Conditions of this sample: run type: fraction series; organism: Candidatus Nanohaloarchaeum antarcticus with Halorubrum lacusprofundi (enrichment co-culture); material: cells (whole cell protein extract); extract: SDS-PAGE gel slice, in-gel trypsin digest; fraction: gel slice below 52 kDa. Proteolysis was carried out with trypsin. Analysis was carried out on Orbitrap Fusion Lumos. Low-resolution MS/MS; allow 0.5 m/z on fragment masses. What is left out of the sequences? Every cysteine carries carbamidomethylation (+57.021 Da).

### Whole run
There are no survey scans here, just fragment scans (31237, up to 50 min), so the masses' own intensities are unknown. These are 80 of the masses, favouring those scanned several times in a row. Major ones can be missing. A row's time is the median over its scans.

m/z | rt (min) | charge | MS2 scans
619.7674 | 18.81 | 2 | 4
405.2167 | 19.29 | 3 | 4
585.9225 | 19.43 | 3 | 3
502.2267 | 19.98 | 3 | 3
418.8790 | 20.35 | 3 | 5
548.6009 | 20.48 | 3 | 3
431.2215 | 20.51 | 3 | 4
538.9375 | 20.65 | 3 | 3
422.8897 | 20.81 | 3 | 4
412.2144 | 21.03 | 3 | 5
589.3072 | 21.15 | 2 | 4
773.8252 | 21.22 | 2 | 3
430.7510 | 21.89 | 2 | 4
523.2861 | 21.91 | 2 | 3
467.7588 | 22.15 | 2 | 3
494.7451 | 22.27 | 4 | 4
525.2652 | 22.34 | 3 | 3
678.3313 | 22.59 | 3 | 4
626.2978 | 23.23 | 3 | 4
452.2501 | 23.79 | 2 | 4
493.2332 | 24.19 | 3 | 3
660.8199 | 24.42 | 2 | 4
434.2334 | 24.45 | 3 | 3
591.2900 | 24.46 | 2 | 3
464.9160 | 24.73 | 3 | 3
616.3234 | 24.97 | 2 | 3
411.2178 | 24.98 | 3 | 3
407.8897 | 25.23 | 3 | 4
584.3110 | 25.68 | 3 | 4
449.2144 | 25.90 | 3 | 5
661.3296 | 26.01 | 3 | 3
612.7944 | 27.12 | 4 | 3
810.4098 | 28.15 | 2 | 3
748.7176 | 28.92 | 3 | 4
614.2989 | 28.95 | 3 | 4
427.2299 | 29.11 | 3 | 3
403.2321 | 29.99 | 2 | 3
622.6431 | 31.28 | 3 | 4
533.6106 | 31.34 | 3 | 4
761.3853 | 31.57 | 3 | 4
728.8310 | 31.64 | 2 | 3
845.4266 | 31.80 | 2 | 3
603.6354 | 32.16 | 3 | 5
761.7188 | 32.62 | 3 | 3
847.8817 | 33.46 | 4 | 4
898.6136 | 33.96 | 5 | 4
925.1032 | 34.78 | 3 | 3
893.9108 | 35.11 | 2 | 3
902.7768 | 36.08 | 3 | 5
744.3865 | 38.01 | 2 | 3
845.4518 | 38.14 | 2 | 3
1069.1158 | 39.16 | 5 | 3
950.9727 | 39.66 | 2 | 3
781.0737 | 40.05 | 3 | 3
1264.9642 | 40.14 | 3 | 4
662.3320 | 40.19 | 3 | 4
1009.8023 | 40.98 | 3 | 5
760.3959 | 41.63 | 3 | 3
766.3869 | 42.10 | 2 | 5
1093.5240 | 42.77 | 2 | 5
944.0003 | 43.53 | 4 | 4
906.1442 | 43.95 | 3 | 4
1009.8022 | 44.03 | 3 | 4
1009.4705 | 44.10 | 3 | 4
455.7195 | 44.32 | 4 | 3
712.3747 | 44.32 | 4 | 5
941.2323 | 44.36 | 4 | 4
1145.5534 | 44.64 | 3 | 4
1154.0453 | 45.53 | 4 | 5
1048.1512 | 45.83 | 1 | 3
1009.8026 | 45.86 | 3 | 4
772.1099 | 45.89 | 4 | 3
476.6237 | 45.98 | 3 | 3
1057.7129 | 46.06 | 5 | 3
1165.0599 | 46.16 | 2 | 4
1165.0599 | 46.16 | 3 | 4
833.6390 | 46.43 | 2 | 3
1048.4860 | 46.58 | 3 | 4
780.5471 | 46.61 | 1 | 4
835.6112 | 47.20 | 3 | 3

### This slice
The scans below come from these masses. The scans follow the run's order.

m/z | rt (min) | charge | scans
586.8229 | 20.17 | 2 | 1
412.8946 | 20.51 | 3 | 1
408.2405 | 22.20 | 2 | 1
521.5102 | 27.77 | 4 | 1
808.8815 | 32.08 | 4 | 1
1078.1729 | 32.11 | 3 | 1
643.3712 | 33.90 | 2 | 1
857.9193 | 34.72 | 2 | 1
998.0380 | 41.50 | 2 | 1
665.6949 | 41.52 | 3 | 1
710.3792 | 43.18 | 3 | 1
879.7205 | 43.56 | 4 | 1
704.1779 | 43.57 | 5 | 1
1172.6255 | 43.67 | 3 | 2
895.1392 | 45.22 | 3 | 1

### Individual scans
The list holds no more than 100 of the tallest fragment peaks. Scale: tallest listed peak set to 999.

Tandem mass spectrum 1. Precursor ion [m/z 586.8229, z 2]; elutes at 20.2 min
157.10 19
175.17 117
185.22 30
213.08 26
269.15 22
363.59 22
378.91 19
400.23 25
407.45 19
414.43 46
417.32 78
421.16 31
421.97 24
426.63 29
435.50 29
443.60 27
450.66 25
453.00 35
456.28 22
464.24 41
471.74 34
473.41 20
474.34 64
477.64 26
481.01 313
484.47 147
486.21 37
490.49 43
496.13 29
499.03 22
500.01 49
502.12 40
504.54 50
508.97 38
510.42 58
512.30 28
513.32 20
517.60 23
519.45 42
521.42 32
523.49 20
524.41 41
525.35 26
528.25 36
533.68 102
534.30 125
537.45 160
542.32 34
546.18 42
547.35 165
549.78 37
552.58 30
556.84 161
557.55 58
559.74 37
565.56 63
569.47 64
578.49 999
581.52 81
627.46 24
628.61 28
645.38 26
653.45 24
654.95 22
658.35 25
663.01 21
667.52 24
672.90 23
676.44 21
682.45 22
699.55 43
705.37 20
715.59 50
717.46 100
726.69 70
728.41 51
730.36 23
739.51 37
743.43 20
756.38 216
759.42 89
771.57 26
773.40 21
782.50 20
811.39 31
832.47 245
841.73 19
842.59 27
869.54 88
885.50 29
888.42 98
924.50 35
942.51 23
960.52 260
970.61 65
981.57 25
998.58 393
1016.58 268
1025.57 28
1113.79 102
Candidate: RKENVEIER
Assignment confidence: 99%
Also possible: n/a
What each peak is:
157.10	y1-H2O
175.17	y1
400.23	y3-NH3
414.43	b3
417.32	y3
645.38	y5
739.51	b6-NH3
756.38	b6
759.42	y6
869.54	b7
888.42	y7
970.61	a8
981.57	b8-NH3
998.58	b8
1016.58	y8

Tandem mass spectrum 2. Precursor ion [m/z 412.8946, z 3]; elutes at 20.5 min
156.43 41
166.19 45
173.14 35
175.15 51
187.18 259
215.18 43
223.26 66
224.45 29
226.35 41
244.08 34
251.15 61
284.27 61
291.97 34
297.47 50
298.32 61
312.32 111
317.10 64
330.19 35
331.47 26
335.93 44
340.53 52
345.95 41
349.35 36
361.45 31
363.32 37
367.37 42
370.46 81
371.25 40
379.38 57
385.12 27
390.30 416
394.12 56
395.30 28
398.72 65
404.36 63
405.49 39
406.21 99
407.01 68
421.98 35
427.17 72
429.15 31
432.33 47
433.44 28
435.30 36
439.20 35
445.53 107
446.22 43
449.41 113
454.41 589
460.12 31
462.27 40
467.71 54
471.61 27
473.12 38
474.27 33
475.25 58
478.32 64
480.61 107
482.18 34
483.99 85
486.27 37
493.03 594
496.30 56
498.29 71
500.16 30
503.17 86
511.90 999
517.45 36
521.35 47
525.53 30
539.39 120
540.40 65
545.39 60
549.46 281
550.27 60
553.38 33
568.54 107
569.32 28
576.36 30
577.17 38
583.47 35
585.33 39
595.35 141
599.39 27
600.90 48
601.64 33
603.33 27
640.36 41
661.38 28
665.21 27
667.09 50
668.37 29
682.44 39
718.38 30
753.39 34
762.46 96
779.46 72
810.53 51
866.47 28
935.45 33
Candidate: TIDKPSYTRR
Assignment confidence: 99%
Also possible: n/a
What each peak is:
175.15	y1
187.18	a2
215.18	b2
330.19	b3
390.30	y6^2
432.33	y3
445.53	y7-H2O^2 or b8-NH3^2
454.41	y7^2
503.17	y8-H2O^2 or y8-NH3^2
511.90	y8^2
568.54	y9^2
595.35	y4
682.44	y5
762.46	y6-NH3
779.46	y6

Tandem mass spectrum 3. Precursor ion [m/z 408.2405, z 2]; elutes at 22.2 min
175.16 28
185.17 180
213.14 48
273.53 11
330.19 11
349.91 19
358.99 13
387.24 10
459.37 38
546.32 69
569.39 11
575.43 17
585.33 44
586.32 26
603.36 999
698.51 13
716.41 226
Candidate: VLGSGQVR
Assignment confidence: 99%
Also possible: n/a
What each peak is:
175.16	y1
185.17	a2
213.14	b2
459.37	y4
546.32	y5
585.33	y6-H2O
603.36	y6
716.41	y7

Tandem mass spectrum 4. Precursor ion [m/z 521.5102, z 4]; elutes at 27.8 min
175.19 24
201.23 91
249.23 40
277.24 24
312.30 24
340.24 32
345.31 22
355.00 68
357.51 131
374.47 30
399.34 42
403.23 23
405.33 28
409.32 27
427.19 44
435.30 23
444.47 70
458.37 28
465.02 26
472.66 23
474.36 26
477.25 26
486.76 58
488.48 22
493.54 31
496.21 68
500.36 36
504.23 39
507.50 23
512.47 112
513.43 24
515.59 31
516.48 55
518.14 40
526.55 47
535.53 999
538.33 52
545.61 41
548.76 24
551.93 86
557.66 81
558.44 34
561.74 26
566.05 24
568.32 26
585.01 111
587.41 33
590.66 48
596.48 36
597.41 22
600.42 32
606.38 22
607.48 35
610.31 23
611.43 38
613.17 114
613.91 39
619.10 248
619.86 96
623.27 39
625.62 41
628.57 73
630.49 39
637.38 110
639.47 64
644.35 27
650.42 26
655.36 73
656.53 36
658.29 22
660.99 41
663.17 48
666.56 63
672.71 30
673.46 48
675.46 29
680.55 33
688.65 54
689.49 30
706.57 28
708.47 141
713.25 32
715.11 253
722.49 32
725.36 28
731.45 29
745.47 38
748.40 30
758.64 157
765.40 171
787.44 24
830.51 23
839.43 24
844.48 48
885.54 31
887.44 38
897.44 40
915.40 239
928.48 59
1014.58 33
Candidate: DLSDHSPYVPGRGVEEVAR
Assignment confidence: 99%
Also possible: n/a
What each peak is:
175.19	y1
201.23	a2
345.31	y3
357.51	y10^3
474.36	y4
535.53	y10^2
551.93	y15^3
568.32	b5
585.01	y11^2 or b11^2
619.10	y17^3
637.38	b6-H2O or b18^3
655.36	b6
656.53	b6+i
715.11	y13^2
758.64	y14^2
915.40	b8 or y8
1014.58	b9

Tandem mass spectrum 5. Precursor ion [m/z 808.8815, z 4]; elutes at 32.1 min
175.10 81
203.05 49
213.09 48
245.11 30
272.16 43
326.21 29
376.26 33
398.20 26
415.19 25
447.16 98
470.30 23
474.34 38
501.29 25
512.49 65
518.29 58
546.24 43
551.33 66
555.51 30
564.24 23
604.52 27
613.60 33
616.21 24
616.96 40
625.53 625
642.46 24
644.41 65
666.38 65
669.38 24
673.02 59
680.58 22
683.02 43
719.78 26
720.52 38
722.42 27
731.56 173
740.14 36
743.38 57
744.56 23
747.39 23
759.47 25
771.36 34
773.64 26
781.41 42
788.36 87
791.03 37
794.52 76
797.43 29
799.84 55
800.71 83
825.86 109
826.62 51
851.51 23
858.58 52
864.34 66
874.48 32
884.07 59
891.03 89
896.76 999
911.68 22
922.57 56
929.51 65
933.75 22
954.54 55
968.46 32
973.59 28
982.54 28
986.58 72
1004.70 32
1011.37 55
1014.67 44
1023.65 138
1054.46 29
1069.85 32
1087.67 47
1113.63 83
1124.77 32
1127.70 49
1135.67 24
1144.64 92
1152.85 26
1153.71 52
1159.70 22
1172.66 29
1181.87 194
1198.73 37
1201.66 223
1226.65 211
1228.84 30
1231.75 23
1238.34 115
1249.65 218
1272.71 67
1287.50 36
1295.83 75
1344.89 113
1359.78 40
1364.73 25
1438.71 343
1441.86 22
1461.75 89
Candidate: AMEDVPDLGGSDERLSVPDPETQKDGAFTR
Assignment confidence: 99%
Also possible: n/a
What each peak is:
175.10	y1
203.05	b2
447.16	b4
546.24	b5
551.33	y5
625.53	y11^2
666.38	y6
731.56	y13^2
788.36	y22^3
794.52	y7
825.86	y23^3
896.76	y25^3
922.57	y8
1023.65	y9 or y18^2
1124.77	y20^2
1181.87	y22^2
1238.34	y23^2
1249.65	y11
1295.83	y24^2
1364.73	y12
1461.75	y13

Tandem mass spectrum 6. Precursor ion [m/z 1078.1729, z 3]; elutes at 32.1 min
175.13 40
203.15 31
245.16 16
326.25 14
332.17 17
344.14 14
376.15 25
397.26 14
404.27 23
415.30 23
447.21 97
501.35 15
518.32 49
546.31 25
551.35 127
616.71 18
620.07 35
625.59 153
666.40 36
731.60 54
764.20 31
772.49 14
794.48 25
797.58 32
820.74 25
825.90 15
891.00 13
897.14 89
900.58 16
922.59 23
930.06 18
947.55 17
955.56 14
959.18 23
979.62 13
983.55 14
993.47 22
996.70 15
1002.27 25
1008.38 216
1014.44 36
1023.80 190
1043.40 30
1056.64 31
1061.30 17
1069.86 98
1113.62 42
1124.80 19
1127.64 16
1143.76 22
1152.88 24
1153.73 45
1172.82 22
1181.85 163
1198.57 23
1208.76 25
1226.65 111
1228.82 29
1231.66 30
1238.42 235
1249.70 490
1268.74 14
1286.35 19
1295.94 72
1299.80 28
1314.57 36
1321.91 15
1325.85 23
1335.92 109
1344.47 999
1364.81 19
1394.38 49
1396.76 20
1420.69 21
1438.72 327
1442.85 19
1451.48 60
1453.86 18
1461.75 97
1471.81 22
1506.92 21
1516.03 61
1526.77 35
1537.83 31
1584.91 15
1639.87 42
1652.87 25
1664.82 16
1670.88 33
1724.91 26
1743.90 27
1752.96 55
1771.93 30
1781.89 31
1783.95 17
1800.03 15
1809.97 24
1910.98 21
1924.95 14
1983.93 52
The same neutral mass as scan 5, at another charge and at about the same time. Recurring here: that scan's y8, y11, y11^2, y13, y13^2, y22^2, y23^2 and y24^2.
Candidate: AMEDVPDLGGSDERLSVPDPETQKDGAFTR
Assignment confidence: 99%
Also possible: n/a
What each peak is:
203.15	b2
332.17	b3
447.21	b4
518.32	a5
546.31	b5
551.35	y5
625.59	y11^2
666.40	y6
731.60	y13^2
794.48	y7
922.59	y8
959.18	y17^2
1023.80	y18^2
1181.85	y22^2
1231.66	y11-H2O
1238.42	y23^2
1249.70	y11
1295.94	y24^2
1335.92	y25-NH3^2
1344.47	y25^2
1396.76	b27-H2O^2
1451.48	y27^2
1461.75	y13
1506.92	y28-H2O^2
1516.03	y28^2
1771.93	b17
1983.93	b19

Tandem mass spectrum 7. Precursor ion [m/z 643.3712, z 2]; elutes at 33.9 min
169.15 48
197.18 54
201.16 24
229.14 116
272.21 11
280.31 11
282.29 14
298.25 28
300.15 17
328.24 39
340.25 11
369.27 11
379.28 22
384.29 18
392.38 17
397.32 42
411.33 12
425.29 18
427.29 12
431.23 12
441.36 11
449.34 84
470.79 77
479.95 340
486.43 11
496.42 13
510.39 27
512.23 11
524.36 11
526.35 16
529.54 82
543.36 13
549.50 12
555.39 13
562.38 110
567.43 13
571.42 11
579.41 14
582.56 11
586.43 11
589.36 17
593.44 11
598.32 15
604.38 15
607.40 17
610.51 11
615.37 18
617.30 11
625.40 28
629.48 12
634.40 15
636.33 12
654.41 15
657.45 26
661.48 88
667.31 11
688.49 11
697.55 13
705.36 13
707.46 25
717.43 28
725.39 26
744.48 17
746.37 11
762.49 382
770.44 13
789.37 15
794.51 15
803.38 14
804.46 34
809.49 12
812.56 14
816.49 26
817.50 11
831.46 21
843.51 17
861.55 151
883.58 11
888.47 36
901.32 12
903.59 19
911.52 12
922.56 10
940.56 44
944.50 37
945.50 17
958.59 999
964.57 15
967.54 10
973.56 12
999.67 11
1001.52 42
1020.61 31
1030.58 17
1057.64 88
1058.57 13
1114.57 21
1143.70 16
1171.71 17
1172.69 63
Candidate: LDVPVTVLGASSK
Assignment confidence: 99%
Also possible: n/a
What each peak is:
201.16	a2
229.14	b2
328.24	b3
397.32	a4
449.34	y5
470.79	y10-H2O^2
479.95	y10^2
529.54	y11^2
562.38	y6
625.40	b6
661.48	y7
707.46	b7-NH3
762.49	y8
861.55	y9
940.56	y10-H2O
958.59	y10
1057.64	y11
1058.57	y11+i
1172.69	y12

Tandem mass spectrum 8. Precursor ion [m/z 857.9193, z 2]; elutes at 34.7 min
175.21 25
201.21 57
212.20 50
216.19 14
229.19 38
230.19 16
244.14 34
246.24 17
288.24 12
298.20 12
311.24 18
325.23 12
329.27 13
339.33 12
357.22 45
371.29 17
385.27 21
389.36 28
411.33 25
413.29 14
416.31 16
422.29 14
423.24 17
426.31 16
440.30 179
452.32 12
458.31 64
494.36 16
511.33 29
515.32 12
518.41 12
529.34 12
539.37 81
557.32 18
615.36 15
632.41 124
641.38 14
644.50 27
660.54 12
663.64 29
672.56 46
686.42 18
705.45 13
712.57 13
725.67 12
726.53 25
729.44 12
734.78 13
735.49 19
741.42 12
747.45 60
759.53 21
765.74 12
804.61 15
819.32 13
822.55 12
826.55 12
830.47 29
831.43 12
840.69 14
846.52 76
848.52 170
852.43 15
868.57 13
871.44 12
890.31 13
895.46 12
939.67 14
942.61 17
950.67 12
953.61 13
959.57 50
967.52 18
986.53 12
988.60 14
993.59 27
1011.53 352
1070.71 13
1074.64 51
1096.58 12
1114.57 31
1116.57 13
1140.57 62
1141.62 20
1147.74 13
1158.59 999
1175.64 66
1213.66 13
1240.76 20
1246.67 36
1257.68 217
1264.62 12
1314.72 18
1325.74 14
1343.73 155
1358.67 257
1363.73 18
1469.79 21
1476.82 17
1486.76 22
Candidate: DLQTVFYTDNETIR
Assignment confidence: 99%
Also possible: n/a
What each peak is:
175.21	y1
201.21	a2
212.20	b2-NH3
229.19	b2
357.22	b3
389.36	y3
440.30	b4-H2O
458.31	b4
539.37	b5-H2O
632.41	y5
747.45	y6
830.47	y7-H2O
848.52	y7
993.59	y8-H2O
1011.53	y8
1140.57	y9-H2O
1158.59	y9
1257.68	y10
1358.67	y11
1469.79	y12-NH3
1486.76	y12

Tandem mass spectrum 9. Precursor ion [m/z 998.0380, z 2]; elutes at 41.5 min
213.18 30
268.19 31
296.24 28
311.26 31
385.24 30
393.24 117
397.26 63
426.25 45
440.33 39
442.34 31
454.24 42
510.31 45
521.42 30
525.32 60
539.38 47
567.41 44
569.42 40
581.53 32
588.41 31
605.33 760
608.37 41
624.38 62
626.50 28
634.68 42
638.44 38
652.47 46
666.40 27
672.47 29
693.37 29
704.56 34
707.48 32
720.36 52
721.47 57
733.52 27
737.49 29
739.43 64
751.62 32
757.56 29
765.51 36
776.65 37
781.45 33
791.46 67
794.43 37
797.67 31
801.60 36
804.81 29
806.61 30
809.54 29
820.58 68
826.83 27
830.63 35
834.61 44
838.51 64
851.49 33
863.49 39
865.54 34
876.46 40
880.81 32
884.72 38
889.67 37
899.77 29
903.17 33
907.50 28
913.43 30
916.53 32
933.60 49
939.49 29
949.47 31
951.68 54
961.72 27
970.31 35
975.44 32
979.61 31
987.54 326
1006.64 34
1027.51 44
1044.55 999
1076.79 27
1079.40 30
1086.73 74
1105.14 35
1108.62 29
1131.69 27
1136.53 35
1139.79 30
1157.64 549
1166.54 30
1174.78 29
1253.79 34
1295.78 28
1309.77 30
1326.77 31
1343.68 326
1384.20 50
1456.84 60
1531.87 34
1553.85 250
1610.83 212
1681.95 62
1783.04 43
Candidate: VLTAGPLWLGPVADPDFAR
Assignment confidence: 99%
Also possible: n/a
What each peak is:
213.18	b2
296.24	b3-H2O
385.24	b4
393.24	y3
442.34	b5
521.42	b6-H2O
539.38	b6
588.41	y5-NH3
605.33	y5
624.38	a7
652.47	b7
720.36	y6
791.46	y7
820.58	b8-H2O
838.51	b8
933.60	b9-H2O
951.68	b9
987.54	y9
1027.51	y10-NH3
1044.55	y10
1157.64	y11
1326.77	y12-NH3
1343.68	y12
1456.84	y13
1553.85	y14
1610.83	y15
1681.95	y16
1783.04	y17

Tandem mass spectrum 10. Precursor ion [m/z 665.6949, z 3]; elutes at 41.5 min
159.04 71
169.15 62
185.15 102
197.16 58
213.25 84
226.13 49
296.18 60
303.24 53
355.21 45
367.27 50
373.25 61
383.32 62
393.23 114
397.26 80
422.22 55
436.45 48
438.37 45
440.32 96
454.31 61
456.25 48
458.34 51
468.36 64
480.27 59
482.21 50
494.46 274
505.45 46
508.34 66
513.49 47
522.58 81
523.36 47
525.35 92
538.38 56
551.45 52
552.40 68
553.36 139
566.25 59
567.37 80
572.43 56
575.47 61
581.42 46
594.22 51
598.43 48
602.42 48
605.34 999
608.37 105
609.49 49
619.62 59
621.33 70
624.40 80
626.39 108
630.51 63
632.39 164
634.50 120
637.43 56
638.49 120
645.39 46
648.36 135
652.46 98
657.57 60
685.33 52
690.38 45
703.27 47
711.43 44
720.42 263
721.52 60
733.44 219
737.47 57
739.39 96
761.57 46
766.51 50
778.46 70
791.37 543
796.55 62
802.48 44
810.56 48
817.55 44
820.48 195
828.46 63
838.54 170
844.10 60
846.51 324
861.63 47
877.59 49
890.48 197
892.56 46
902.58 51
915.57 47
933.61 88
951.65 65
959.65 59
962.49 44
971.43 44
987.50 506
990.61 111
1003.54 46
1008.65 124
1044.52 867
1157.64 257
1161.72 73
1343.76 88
The same neutral mass as scan 9, at another charge and at about the same time. Shared peaks include scan 9's y3, y5, y6, y7, y9, y10, y11 and y12.
Candidate: VLTAGPLWLGPVADPDFAR
Assignment confidence: 99%
Also possible: n/a
What each peak is:
159.04	W immonium
185.15	a2
197.16	y3^2
213.25	b2
303.24	y5^2
367.27	b4-H2O
393.23	y3
494.46	y9^2
508.34	y4
522.58	y10^2
553.36	b11^2
605.34	y5
624.40	a7
634.50	b7-H2O
638.49	b13^2
652.46	b7
720.42	y6
721.52	y6+i
791.37	y7
820.48	b8-H2O
838.54	b8
890.48	y8
933.61	b9-H2O
951.65	b9
987.50	y9
990.61	b10-H2O
1008.65	b10
1044.52	y10
1157.64	y11
1343.76	y12

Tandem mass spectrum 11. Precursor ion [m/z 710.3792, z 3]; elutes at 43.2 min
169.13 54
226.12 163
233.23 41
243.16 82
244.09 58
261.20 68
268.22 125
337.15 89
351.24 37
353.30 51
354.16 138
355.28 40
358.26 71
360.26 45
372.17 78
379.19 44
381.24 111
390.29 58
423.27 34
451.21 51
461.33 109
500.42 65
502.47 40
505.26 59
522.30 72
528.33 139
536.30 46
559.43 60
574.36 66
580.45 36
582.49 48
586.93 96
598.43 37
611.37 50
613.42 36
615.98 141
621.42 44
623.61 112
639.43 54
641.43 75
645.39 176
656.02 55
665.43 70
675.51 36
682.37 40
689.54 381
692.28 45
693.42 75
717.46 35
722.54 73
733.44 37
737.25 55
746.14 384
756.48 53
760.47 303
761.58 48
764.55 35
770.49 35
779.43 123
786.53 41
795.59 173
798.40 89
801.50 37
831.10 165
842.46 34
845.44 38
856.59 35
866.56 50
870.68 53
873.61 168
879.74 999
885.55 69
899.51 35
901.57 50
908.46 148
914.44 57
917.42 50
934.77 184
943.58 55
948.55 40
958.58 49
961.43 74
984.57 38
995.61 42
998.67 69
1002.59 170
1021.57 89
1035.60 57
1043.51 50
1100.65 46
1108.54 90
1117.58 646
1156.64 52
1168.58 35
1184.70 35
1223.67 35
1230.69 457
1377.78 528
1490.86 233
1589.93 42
Candidate: ENQPAVLFIDEIDAIASKR
Assignment confidence: 99%
Also possible: n/a
What each peak is:
226.12	b2-H2O
354.16	b3-H2O
355.28	b3-H2O+i
372.17	b3
390.29	y3
451.21	b4-H2O
461.33	y4
522.30	b5-H2O
559.43	y10^2
574.36	y5
586.93	y16^3
611.37	a6
615.98	y11^2
621.42	b6-H2O
639.43	b6
645.39	y6
689.54	y12^2
746.14	y13^2
760.47	y7
761.58	y7+i
795.59	y14^2
831.10	y15^2
873.61	y8
879.74	y16^2
899.51	b8
934.77	y17-H2O^2
943.58	y17^2
1002.59	y9
1117.58	y10
1230.69	y11
1377.78	y12
1490.86	y13
1589.93	y14

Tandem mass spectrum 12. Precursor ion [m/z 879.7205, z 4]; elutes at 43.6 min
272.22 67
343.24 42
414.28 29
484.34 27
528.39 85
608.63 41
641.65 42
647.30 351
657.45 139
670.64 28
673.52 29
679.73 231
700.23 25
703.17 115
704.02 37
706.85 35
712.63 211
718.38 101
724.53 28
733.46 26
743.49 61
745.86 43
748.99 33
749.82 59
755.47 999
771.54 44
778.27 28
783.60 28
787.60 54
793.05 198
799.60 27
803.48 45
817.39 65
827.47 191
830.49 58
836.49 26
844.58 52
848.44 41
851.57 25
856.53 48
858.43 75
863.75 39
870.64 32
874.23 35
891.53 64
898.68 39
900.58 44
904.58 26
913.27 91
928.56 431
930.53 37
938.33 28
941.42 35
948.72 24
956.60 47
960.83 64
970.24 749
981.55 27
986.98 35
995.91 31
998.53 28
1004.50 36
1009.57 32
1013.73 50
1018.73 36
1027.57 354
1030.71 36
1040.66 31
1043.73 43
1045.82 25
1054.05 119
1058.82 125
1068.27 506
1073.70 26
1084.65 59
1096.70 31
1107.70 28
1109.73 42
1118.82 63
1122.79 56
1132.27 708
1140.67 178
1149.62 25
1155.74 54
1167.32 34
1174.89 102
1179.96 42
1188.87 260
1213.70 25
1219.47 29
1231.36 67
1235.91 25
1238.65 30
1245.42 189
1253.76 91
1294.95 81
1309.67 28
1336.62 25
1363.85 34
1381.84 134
Candidate: IVRDAFDIIHERTEENPVQILVTAVENAAPR
Assignment confidence: 99%
Also possible: n/a
What each peak is:
272.22	y2
343.24	y3
484.34	b4
528.39	y5
647.30	b16^3
657.45	y6
679.73	b17^3
712.63	b18^3
755.47	b19^3
793.05	b20^3
817.39	b7
827.47	y8
913.27	b15^2
928.56	y9
930.53	b8
970.24	b16^2
1027.57	y10
1043.73	b9
1058.82	b28^3
1068.27	b18^2
1132.27	b19^2
1140.67	y11
1188.87	b20^2
1245.42	b21^2
1253.76	y12
1294.95	b22^2
1309.67	b11
1363.85	y13-H2O
1381.84	y13

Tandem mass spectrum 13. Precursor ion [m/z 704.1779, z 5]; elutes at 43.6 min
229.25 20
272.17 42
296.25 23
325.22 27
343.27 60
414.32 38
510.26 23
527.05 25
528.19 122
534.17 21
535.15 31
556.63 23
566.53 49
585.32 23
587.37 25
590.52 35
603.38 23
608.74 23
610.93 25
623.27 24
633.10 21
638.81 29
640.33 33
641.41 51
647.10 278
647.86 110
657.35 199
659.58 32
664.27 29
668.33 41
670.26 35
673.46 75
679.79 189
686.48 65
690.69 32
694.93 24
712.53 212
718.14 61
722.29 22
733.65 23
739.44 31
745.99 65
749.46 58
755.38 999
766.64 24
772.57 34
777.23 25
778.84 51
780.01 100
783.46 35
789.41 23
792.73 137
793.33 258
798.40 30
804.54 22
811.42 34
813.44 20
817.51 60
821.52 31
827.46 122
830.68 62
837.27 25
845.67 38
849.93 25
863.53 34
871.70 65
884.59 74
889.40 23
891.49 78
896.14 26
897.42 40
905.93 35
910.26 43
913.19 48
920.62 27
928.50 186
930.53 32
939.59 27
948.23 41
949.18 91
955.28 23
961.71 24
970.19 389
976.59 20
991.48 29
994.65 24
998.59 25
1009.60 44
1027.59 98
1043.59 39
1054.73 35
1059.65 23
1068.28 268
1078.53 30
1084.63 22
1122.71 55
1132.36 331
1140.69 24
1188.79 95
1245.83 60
Candidate: IVRDAFDIIHERTEENPVQILVTAVENAAPR isolated at M+1
Assignment confidence: 98%
Also possible: n/a
What each peak is:
272.17	y2
325.22	y3-H2O
343.27	y3
510.26	y5-H2O
528.19	y5
640.33	y6-NH3
647.10	b16^3
657.35	y6
679.79	b17^3
712.53	b18^3
739.44	y7-NH3
755.38	b19^3
792.73	b20^3
817.51	b7
827.46	y8
928.50	y9
930.53	b8
970.19	b16^2
1027.59	y10
1043.59	b9
1068.28	b18^2
1132.36	b19^2
1140.69	y11
1188.79	b20^2

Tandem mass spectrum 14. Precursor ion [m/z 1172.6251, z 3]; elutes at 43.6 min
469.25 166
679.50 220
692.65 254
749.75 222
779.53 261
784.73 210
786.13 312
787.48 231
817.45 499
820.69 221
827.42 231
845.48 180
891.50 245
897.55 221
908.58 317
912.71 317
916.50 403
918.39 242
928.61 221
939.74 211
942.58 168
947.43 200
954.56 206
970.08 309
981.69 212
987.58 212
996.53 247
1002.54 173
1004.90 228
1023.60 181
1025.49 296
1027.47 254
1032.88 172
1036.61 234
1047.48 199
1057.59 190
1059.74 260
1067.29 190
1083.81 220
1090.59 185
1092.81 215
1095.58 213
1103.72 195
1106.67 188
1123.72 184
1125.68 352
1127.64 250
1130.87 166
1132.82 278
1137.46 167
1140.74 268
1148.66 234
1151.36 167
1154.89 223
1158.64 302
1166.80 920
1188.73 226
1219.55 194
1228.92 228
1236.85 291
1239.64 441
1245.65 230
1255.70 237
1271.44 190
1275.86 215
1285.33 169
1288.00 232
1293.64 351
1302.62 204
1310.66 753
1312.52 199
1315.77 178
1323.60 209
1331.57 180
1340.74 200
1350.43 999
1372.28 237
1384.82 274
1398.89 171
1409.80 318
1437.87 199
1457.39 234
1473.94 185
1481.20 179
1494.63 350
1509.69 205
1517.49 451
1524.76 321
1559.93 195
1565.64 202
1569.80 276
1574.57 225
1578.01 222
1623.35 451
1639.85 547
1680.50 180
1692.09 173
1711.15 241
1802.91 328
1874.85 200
The same neutral mass as scan 12, in a different charge state and at about the same time. Recurring here: that scan's b7, b16^2, b20^2, b21^2, y8, y9, y10 and y11.
Candidate: IVRDAFDIIHERTEENPVQILVTAVENAAPR
Assignment confidence: 90%
Also possible: n/a
What each peak is:
817.45	b7
827.42	y8
928.61	y9
970.08	b16^2
1027.47	y10
1140.74	y11
1166.80	precursor-H2O^3
1188.73	b20^2
1245.65	b21^2
1293.64	y23^2
1350.43	y24^2
1481.20	y26^2
1494.63	b26^2
1574.57	y28^2
1578.01	y15
1692.09	y16

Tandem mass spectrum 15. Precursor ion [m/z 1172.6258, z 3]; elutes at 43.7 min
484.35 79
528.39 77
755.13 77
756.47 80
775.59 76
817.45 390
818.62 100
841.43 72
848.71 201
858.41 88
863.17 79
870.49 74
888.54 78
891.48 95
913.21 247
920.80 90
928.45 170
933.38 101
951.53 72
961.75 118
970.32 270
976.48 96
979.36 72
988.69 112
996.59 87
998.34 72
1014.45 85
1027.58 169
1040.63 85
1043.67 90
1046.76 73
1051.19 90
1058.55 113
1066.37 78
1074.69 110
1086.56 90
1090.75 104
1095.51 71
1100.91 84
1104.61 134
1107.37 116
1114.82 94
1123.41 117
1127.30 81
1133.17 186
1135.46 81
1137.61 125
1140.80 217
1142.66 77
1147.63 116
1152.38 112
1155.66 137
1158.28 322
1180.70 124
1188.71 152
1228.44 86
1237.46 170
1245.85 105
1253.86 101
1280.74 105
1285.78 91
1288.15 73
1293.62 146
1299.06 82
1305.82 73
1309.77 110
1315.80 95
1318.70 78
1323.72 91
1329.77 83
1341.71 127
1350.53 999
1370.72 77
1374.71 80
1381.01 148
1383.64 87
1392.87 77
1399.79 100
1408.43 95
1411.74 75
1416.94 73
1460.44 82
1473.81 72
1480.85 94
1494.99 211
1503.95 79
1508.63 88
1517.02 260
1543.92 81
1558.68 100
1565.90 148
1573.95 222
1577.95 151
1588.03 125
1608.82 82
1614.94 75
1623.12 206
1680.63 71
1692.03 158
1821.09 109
Same precursor as scan 14 and at about the same time. The peaks in common include that scan's b26^2, y9, y10, y11, y15, y16, y23^2 and y24^2.
Candidate: IVRDAFDIIHERTEENPVQILVTAVENAAPR
Assignment confidence: 99%
Also possible: n/a
What each peak is:
484.35	b4
528.39	y5
756.47	y7
817.45	b7
818.62	b7+i
848.71	b14^2
913.21	b15^2
928.45	y9
970.32	b16^2
1027.58	y10
1043.67	b9
1140.80	y11
1180.70	b10
1188.71	b20^2
1237.46	y22^2
1253.86	y12
1293.62	y23^2
1309.77	b11
1350.53	y24^2
1381.01	b24^2
1480.85	y14
1494.99	b26^2
1517.02	y27^2
1577.95	y15
1623.12	b29^2
1692.03	y16
1821.09	y17

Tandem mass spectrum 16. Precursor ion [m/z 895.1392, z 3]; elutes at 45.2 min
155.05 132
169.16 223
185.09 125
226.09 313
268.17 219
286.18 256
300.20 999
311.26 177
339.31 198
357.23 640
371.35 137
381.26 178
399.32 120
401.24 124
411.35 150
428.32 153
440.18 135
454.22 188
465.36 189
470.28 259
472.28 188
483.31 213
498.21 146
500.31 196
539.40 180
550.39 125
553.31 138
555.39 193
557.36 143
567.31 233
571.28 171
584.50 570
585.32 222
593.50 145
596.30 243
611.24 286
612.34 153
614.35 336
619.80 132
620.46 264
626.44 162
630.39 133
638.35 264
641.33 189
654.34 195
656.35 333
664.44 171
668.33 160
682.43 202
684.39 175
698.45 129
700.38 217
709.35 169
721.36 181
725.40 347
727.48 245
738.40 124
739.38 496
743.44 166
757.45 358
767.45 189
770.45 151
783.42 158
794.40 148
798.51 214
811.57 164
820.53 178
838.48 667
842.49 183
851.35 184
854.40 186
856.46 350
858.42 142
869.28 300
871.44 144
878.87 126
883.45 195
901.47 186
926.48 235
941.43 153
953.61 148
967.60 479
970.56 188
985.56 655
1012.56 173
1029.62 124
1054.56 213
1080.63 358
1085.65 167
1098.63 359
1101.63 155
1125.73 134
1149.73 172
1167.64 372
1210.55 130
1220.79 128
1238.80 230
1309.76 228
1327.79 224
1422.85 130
Candidate: LATLGEATVELSAAIDNSEALGSLGPAI
Assignment confidence: 99%
Also possible: n/a
What each peak is:
185.09	b2
268.17	b3-H2O
286.18	b3
300.20	y3
357.23	y4
381.26	b4-H2O
399.32	b4
428.32	a5
470.28	y5
557.36	y6
567.31	b6-H2O
596.30	y7-H2O
614.35	y7
638.35	b7-H2O
656.35	b7
664.44	b14^2
721.36	b15^2
727.48	y8
739.38	b8-H2O
757.45	b8
798.51	y9
838.48	b9-H2O
856.46	b9
878.87	b18^2
967.60	b10-H2O
985.56	b10
1080.63	b11-H2O
1098.63	b11
1167.64	b12-H2O
1327.79	b14

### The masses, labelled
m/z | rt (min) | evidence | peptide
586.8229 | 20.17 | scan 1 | RKENVEIER
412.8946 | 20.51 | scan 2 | TIDKPSYTRR
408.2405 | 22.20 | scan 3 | VLGSGQVR
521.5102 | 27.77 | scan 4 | DLSDHSPYVPGRGVEEVAR
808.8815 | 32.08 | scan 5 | AMEDVPDLGGSDERLSVPDPETQKDGAFTR
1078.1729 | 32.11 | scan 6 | AMEDVPDLGGSDERLSVPDPETQKDGAFTR
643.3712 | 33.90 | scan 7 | LDVPVTVLGASSK
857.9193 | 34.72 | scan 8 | DLQTVFYTDNETIR
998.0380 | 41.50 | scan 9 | VLTAGPLWLGPVADPDFAR
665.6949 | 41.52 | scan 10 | VLTAGPLWLGPVADPDFAR
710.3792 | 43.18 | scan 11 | ENQPAVLFIDEIDAIASKR
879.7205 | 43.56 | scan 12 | IVRDAFDIIHERTEENPVQILVTAVENAAPR
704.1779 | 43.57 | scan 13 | IVRDAFDIIHERTEENPVQILVTAVENAAPR isolated at M+1
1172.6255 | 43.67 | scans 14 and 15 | IVRDAFDIIHERTEENPVQILVTAVENAAPR
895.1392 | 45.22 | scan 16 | LATLGEATVELSAAIDNSEALGSLGPAI